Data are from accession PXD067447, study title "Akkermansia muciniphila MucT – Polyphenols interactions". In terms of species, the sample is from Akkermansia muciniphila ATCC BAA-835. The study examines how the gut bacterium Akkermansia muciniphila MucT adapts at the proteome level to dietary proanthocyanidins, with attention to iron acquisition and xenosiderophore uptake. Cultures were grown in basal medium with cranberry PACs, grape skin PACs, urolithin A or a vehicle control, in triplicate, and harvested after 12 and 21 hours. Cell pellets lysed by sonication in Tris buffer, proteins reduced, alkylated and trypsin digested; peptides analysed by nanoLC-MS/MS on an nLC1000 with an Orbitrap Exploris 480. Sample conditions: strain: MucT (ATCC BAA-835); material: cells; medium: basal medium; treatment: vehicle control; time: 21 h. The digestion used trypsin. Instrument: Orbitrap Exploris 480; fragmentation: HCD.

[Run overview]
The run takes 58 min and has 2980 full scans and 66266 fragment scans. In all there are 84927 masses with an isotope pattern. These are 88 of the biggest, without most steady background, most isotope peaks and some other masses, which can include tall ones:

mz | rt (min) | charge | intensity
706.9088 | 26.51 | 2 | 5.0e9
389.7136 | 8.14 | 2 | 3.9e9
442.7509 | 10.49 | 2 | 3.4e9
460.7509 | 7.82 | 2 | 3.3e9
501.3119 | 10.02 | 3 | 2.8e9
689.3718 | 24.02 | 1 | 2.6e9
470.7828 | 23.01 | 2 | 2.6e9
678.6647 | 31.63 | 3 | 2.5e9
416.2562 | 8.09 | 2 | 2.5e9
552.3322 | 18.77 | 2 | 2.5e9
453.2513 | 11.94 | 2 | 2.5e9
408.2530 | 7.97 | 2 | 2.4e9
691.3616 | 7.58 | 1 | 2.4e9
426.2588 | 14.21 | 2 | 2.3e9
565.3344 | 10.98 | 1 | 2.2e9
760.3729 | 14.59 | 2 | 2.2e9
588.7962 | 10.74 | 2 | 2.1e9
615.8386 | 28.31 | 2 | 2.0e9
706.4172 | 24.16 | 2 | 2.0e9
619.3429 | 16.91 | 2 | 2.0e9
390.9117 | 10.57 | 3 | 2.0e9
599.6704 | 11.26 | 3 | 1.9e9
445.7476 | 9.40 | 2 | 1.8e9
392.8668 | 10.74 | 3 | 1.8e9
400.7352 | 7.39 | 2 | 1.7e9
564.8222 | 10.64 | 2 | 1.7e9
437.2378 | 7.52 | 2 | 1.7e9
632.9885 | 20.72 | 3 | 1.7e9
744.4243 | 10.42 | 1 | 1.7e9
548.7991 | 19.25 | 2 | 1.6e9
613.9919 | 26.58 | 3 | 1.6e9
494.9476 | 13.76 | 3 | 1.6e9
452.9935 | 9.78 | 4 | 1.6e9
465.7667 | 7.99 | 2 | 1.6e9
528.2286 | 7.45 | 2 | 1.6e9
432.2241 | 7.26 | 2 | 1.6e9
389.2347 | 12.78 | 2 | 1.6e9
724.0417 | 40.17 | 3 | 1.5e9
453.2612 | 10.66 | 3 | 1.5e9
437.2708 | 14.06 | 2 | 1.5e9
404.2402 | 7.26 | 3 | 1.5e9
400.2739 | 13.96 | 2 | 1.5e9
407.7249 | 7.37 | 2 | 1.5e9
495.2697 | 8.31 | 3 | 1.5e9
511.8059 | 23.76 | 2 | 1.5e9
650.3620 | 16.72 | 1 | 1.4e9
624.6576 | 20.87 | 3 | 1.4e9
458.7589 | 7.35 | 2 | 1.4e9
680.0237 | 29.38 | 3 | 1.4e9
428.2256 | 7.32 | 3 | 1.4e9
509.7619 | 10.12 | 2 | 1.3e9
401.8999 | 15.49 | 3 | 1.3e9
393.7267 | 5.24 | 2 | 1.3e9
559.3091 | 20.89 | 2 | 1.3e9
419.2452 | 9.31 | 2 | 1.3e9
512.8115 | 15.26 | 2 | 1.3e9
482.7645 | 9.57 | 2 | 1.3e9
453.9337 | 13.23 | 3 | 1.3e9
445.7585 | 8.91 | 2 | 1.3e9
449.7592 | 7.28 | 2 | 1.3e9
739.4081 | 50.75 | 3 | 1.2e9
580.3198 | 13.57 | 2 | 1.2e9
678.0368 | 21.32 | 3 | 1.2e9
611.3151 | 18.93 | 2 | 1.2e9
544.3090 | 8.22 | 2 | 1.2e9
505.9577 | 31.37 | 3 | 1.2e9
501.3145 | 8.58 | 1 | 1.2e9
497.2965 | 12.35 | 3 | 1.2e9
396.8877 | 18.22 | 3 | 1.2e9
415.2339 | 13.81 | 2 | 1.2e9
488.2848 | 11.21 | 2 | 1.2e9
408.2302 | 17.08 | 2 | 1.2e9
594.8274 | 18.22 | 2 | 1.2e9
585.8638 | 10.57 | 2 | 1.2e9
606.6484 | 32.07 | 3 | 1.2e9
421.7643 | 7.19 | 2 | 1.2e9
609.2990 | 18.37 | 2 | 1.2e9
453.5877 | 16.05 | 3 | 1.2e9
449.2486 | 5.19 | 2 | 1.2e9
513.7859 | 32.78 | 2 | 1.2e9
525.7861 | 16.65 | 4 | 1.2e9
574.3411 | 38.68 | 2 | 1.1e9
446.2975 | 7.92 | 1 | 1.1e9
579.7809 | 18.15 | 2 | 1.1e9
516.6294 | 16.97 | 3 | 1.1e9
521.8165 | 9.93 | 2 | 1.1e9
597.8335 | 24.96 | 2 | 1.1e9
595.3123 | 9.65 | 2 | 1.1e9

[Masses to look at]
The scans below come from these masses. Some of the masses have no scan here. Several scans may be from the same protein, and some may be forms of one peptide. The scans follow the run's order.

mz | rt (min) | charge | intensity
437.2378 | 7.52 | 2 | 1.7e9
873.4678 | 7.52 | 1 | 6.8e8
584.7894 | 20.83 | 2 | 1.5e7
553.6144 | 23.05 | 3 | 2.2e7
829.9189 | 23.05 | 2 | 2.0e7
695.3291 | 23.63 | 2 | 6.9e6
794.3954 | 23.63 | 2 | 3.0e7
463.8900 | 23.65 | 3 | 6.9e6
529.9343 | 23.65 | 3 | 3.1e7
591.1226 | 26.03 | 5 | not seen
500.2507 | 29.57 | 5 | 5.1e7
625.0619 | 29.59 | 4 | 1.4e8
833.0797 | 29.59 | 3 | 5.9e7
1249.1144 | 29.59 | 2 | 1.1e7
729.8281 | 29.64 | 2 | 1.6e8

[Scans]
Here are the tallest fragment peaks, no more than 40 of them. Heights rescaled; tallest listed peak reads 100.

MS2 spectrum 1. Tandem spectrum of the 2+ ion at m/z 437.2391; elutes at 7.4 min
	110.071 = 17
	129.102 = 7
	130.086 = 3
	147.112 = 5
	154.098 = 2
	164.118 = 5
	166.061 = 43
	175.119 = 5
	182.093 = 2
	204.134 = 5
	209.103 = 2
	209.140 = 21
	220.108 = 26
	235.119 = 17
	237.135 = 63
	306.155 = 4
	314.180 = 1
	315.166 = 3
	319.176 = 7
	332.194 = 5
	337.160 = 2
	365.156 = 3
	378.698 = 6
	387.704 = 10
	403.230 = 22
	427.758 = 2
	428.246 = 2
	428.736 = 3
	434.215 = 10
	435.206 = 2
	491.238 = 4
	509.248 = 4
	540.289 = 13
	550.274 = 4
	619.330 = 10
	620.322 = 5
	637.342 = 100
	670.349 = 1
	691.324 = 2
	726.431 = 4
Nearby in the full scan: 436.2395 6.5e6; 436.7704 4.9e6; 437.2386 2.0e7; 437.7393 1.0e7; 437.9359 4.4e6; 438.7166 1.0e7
Rank 1: VHPHAQGK (prob. 99%)
Protein: Transcriptional regulator, MarR family with acetyltransferase activity (Amuc_0834, B2UQD2)
Fragment matches:
110.071	immonium H
129.102	y1-H2O
130.086	y1-NH3
147.112	y1
204.134	y2
209.103	internal HA
209.140	a2
235.119	internal HP
237.135	b2
306.155	internal PHA
314.180	y3-H2O
315.166	y3-NH3
319.176	y6++
332.194	y3
337.160	internal HAQ
387.704	y7++
403.230	y4
434.215	internal PHAQ
491.238	internal PHAQG
540.289	y5
637.342	y6

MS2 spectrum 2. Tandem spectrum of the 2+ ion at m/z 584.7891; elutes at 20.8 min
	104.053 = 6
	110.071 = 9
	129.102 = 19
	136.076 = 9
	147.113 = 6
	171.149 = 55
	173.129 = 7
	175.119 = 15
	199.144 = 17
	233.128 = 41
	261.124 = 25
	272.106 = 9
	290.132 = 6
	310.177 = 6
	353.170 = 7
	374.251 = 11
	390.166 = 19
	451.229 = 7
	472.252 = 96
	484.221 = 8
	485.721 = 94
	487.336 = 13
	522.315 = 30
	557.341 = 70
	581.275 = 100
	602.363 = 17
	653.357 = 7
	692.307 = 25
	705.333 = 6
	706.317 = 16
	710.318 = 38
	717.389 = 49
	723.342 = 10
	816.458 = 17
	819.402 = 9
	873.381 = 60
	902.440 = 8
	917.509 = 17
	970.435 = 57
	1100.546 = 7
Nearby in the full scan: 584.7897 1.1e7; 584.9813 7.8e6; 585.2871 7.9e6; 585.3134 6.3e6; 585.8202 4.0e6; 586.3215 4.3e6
Rank 1: VVPYEPC(pam)YK (prob. 90%)
Protein: Transcriptional regulator, MarR family with acetyltransferase activity (Amuc_0834, B2UQD2)
Fragment matches:
129.102	y1-H2O
136.076	immonium Y
147.113	y1
171.149	a2
199.144	b2
233.128	internal PY-CO
261.124	internal PY
272.106	internal PC(pam)
310.177	y2
390.166	internal PYE
484.221	y3
485.721	y7++
581.275	y4
692.307	y5-H2O
710.318	y5
873.381	y6
970.435	y7

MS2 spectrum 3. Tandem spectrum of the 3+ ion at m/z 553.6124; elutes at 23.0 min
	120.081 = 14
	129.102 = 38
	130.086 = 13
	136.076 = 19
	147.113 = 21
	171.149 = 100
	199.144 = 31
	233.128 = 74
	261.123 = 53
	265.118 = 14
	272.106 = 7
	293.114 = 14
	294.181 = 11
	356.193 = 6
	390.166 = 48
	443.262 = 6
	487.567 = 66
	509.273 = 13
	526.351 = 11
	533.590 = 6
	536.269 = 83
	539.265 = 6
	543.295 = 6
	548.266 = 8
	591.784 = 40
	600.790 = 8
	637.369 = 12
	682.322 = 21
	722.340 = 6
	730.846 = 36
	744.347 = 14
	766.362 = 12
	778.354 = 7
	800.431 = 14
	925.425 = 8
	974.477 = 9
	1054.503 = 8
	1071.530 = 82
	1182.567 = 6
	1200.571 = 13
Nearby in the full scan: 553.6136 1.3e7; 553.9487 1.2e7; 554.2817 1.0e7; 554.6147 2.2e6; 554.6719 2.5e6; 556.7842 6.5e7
Relative to scan 2, the neutral mass is about 490.25 Da heavier. Recurring here: that scan's b2 and y1. Moved by the same mass, divided by the ion's charge: scan 2's y2 to 800.431 (y6 here), y3 to 974.477 (y7 here), y4 to 1071.530 (y8 here), y5 to 1200.571 (y9 here), y7++ to 730.846 (y11++ here).
Rank 1: VVPYEPC(pam)YKNTFK (prob. 90%)
Protein: Transcriptional regulator, MarR family with acetyltransferase activity (Amuc_0834, B2UQD2)
Fragment matches:
120.081	immonium F
129.102	y1-H2O
130.086	y1-NH3
136.076	immonium Y
147.113	y1
171.149	a2
199.144	b2
233.128	internal PY-CO
261.123	internal PY
265.118	internal YE-CO
272.106	internal PC(pam)
293.114	internal YE
294.181	y2
390.166	internal PYE
487.567	y11+++
509.273	y4
536.269	y8++
591.784	y9-H2O++
600.790	y9++
637.369	y5
682.322	y10++
722.340	y11-NH3++
730.846	y11++
778.354	internal PC(pam)YKNT
800.431	y6
974.477	y7
1054.503	y8-NH3
1071.530	y8
1182.567	y9-H2O
1200.571	y9

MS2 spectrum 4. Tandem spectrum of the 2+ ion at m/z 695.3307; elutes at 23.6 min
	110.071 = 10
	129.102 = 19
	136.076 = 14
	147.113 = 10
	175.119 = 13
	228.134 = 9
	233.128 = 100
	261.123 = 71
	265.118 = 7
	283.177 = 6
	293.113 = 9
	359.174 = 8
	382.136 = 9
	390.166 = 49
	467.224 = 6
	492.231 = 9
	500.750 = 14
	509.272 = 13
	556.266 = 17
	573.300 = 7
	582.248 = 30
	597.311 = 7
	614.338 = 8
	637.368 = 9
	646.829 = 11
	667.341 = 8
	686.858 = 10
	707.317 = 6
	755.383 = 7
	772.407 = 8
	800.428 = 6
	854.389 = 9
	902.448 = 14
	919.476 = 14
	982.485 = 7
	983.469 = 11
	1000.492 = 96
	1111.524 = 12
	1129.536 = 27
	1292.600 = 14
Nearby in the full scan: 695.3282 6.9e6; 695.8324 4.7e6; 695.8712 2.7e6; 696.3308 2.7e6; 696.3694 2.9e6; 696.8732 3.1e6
Compared with scan 3, this peptide measures about 269.17 Da lighter. The peaks in common include that scan's y1, y4, y5 and y6.
Rank 1: PYEPCYKNTFK (prob. 99%)
Protein: Transcriptional regulator, MarR family with acetyltransferase activity (Amuc_0834, B2UQD2)
Fragment matches:
129.102	y1-H2O
136.076	immonium Y
147.113	y1
233.128	a2
261.123	b2
265.118	internal YE-CO
293.113	internal YE
390.166	b3
492.231	internal PCYK
500.750	y8++
509.272	y4
556.266	y9-H2O++
637.368	y5
707.317	internal PCYKNT
800.428	y6
982.485	y8-H2O
983.469	y8-NH3
1000.492	y8
1111.524	y9-H2O
1129.536	y9
1292.600	y10

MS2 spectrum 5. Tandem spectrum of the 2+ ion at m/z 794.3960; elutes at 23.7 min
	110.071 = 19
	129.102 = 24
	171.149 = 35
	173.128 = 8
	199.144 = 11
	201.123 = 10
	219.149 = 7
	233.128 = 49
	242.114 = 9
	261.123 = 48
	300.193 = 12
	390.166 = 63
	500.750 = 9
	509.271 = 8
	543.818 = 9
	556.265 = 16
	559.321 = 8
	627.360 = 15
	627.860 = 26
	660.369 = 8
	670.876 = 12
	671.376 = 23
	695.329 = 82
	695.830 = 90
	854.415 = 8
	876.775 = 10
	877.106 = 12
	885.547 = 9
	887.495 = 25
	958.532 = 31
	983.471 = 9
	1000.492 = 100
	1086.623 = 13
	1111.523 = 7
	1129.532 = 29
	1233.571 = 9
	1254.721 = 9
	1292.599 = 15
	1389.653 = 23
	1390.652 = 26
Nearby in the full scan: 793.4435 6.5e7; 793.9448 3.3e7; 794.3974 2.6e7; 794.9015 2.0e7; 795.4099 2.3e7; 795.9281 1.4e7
Relative to scan 3, the neutral mass is about 71.04 Da lighter. Shared peaks include scan 3's b2 and y4. Moved by the same mass, divided by the ion's charge: that scan's y8 to 1000.492, y8++ to 500.750, y9 to 1129.532, y11++ to 695.329.
Rank 1: VVPYEPCYKNTFK (prob. 90%)
Protein: Transcriptional regulator, MarR family with acetyltransferase activity (Amuc_0834, B2UQD2)
Fragment matches:
129.102	y1-H2O
171.149	a2
199.144	b2
390.166	internal PYE
500.750	y8++
509.271	y4
556.265	y9-H2O++
695.329	y11++
695.830	y11++ M+1
983.471	y8-NH3
1000.492	y8
1111.523	y9-H2O
1129.532	y9
1292.599	y10
1389.653	y11
1390.652	y11 M+1

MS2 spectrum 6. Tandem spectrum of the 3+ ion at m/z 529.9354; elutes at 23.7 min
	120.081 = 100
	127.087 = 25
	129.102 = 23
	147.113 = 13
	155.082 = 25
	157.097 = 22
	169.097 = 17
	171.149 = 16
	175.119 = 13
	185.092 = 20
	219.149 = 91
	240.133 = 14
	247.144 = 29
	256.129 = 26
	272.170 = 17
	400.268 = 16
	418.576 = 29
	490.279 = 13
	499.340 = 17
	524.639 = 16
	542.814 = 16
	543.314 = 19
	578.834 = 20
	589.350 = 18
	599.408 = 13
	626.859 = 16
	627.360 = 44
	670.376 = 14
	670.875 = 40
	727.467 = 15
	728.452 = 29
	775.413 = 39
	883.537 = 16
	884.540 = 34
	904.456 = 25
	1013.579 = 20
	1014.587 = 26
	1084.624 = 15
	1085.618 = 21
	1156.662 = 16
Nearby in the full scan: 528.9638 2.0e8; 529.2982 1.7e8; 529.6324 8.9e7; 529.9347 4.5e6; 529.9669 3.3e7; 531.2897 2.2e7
Rank 1: VVPYEPCYKNTFK (prob. 60%)
Protein: Transcriptional regulator, MarR family with acetyltransferase activity (Amuc_0834, B2UQD2), if the peptide is right
Fragment matches:
120.081	immonium F
129.102	y1-H2O
147.113	y1
171.149	a2
Likely interfering peptide: GPEGEVMALR (2+, m/z 529.77): b2 155.082, y1 175.119, y4 490.279, y5 589.350, y7 775.413, y8 904.456

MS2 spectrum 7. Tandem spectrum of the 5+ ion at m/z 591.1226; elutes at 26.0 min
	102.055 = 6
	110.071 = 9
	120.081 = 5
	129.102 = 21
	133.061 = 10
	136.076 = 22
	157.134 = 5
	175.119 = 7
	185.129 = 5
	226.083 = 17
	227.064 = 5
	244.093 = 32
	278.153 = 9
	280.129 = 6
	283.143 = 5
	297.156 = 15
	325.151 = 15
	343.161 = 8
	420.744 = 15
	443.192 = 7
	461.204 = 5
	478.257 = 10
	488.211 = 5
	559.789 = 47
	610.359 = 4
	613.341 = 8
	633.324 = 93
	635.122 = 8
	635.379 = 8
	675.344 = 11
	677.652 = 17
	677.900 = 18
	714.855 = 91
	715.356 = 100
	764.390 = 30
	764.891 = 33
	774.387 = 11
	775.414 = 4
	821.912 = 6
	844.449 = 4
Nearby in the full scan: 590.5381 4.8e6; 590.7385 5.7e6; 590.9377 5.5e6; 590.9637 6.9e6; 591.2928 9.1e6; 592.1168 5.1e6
Rank 1: LAVHPHAQGKGIGEILCHAAIDKAKDMK (prob. 60%)
Protein: Transcriptional regulator, MarR family with acetyltransferase activity (Amuc_0834, B2UQD2), if the peptide is right
Fragment matches:
102.055	immonium E
110.071	immonium H
129.102	y1-H2O
157.134	a2
185.129	b2
278.153	y2
844.449	y24+++

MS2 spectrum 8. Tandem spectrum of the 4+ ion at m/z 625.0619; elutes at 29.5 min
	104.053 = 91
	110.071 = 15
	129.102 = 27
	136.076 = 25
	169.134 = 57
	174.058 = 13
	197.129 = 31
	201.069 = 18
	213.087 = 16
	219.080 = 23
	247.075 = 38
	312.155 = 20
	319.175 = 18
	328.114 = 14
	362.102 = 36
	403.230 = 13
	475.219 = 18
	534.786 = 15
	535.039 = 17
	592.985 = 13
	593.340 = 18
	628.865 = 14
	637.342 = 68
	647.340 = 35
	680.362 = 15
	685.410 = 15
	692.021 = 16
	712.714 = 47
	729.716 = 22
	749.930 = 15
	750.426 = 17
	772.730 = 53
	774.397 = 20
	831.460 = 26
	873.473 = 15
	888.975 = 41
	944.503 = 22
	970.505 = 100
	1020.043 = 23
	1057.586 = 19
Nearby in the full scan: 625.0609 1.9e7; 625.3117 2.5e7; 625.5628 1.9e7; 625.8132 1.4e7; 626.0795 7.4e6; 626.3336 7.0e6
Compared with scan 1, the neutral mass is about 1623.75 Da heavier. Recurring here: scan 1's y4, y6 and y6++.
Rank 1: MDDPVYDYELAKLAVHPHAQGK (prob. 99%)
Protein: Transcriptional regulator, MarR family with acetyltransferase activity (Amuc_0834, B2UQD2)
Fragment matches:
104.053	immonium M
110.071	immonium H
129.102	y1-H2O
136.076	immonium Y
169.134	internal PV-CO
197.129	internal PV
213.087	internal DP
219.080	a2
247.075	b2
312.155	internal DPV
319.175	y6++
328.114	internal DDP
362.102	b3
403.230	y4
475.219	internal DPVY
534.786	y19++++
535.039	y19++++ M+1
592.985	y16+++
593.340	y11++
628.865	y12++
637.342	y6
647.340	y17+++
680.362	y18+++
685.410	y13++
712.714	y19+++
749.930	y14++
750.426	y14++ M+1
774.397	y7
831.460	y15++
873.473	y8
888.975	y16++
944.503	y9
970.505	y17++
1020.043	y18++
1057.586	y10

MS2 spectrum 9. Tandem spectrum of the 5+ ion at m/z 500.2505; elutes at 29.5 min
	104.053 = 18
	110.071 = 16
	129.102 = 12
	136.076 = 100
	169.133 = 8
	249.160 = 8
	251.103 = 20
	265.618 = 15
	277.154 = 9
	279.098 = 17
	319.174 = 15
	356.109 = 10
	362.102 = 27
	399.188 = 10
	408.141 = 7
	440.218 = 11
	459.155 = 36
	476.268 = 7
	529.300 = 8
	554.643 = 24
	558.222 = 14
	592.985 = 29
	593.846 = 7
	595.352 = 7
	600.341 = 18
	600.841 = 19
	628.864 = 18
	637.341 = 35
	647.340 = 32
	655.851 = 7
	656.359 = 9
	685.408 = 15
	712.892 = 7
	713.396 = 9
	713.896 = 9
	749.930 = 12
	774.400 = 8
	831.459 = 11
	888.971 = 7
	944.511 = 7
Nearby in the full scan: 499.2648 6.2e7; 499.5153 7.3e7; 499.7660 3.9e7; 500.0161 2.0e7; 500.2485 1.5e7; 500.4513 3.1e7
Same neutral mass as scan 8, at another charge and at about the same time. Shared peaks include that scan's y9, y12++, y13++, y14++, y15++, y16++, y16+++ and y17+++.
Rank 1: MDDPVYDYELAKLAVHPHAQGK (prob. 99%)
Protein: Transcriptional regulator, MarR family with acetyltransferase activity (Amuc_0834, B2UQD2)
Fragment matches:
104.053	immonium M
110.071	immonium H
129.102	y1-H2O
136.076	immonium Y
251.103	internal YD-CO
279.098	internal YD
319.174	y6++
362.102	b3
408.141	internal DYE
459.155	b4
529.300	y10++
554.643	y15+++
558.222	b5
592.985	y16+++
628.864	y12++
637.341	y6
647.340	y17+++
685.408	y13++
749.930	y14++
774.400	y7
831.459	y15++
888.971	y16++
944.511	y9

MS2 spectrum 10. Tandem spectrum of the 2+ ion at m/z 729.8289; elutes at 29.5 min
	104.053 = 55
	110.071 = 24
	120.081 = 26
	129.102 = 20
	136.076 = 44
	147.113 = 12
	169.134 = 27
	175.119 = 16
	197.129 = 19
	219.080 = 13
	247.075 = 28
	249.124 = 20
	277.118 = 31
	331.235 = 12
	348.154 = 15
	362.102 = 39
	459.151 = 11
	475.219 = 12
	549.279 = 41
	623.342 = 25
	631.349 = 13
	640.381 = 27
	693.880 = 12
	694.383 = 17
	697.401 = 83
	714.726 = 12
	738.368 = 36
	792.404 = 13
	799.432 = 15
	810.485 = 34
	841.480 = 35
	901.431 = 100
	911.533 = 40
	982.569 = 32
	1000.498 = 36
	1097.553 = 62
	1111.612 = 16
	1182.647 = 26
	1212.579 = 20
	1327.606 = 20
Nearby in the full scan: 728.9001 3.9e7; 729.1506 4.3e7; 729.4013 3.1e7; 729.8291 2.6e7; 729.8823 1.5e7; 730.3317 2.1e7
Rank 1: MDDPVYDYELAK (prob. 99%)
Protein: Transcriptional regulator, MarR family with acetyltransferase activity (Amuc_0834, B2UQD2)
Fragment matches:
104.053	immonium M
129.102	y1-H2O
136.076	immonium Y
147.113	y1
169.134	internal PV-CO
197.129	internal PV
219.080	a2
247.075	b2
331.235	y3
362.102	b3
459.151	b4
475.219	internal DPVY
549.279	y9++
623.342	y5
738.368	y6
901.431	y7
1000.498	y8
1097.553	y9
1212.579	y10
1327.606	y11
Likely interfering peptide: FEAEATLGPLASPR (2+, m/z 729.89): y1 175.119, b2 277.118, b3 348.154, y6 640.381, y7 697.401, y8 810.485, y9 911.533, y10 982.569, y11 1111.612, y12 1182.647

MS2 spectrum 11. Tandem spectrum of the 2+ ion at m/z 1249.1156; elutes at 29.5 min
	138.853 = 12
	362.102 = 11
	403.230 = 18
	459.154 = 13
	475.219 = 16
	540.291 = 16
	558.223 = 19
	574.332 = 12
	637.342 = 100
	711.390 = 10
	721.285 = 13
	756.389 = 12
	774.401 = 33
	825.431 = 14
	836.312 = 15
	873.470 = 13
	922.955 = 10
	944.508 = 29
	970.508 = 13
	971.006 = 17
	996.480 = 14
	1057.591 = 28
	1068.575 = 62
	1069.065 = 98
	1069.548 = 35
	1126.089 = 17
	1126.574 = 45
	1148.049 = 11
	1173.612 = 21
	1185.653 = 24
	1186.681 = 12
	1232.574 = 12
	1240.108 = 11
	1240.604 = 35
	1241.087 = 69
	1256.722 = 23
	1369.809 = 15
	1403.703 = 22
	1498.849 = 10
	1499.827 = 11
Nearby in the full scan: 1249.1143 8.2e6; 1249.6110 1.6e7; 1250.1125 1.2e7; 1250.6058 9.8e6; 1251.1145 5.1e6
Same neutral mass as scan 9, in a different charge state and at about the same time. The peaks in common include scan 9's b3, b4, b5, y6, y7 and y9.
Rank 1: MDDPVYDYELAKLAVHPHAQGK (prob. 99%)
Protein: Transcriptional regulator, MarR family with acetyltransferase activity (Amuc_0834, B2UQD2)
Fragment matches:
362.102	b3
403.230	y4
459.154	b4
475.219	internal DPVY
540.291	y5
558.223	b5
637.342	y6
721.285	b6
774.401	y7
836.312	b7
873.470	y8
944.508	y9
970.508	y17++
971.006	y17++ M+1
1057.591	y10
1068.575	y19++
1126.089	y20++
1240.108	precursor-H2O++
1240.604	precursor-NH3++
1256.722	y12
1369.809	y13
1498.849	y14

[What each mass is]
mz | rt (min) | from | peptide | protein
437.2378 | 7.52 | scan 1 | VHPHAQGK | Transcriptional regulator, MarR family with acetyltransferase activity (B2UQD2)
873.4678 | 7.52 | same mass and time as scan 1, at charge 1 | VHPHAQGK | Transcriptional regulator, MarR family with acetyltransferase activity (B2UQD2)
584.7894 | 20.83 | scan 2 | VVPYEPC(pam)YK | Transcriptional regulator, MarR family with acetyltransferase activity (B2UQD2)
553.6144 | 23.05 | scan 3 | VVPYEPC(pam)YKNTFK | Transcriptional regulator, MarR family with acetyltransferase activity (B2UQD2)
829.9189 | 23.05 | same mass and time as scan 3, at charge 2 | VVPYEPC(pam)YKNTFK | Transcriptional regulator, MarR family with acetyltransferase activity (B2UQD2)
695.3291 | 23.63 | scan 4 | PYEPCYKNTFK | Transcriptional regulator, MarR family with acetyltransferase activity (B2UQD2)
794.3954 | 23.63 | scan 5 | VVPYEPCYKNTFK | Transcriptional regulator, MarR family with acetyltransferase activity (B2UQD2)
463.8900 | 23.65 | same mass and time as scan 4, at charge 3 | PYEPCYKNTFK | Transcriptional regulator, MarR family with acetyltransferase activity (B2UQD2)
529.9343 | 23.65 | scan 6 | VVPYEPCYKNTFK (uncertain) | Transcriptional regulator, MarR family with acetyltransferase activity (B2UQD2), if the peptide is right
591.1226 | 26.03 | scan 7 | LAVHPHAQGKGIGEILCHAAIDKAKDMK (uncertain) | Transcriptional regulator, MarR family with acetyltransferase activity (B2UQD2), if the peptide is right
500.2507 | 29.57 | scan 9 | MDDPVYDYELAKLAVHPHAQGK | Transcriptional regulator, MarR family with acetyltransferase activity (B2UQD2)
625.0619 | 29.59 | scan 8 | MDDPVYDYELAKLAVHPHAQGK | Transcriptional regulator, MarR family with acetyltransferase activity (B2UQD2)
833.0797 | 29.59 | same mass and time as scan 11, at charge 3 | MDDPVYDYELAKLAVHPHAQGK | Transcriptional regulator, MarR family with acetyltransferase activity (B2UQD2)
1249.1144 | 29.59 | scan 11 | MDDPVYDYELAKLAVHPHAQGK | Transcriptional regulator, MarR family with acetyltransferase activity (B2UQD2)
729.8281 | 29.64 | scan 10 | MDDPVYDYELAK | Transcriptional regulator, MarR family with acetyltransferase activity (B2UQD2)

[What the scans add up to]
- Scans 1, 2, 3, 4, 5, 8, 9, 10 and 11: 6 peptides of Transcriptional regulator, MarR family with acetyltransferase activity (Amuc_0834, B2UQD2). These scans cover residues 167-179 and 232-253 of its 318 residues. Scans 6 and 7 may belong here too.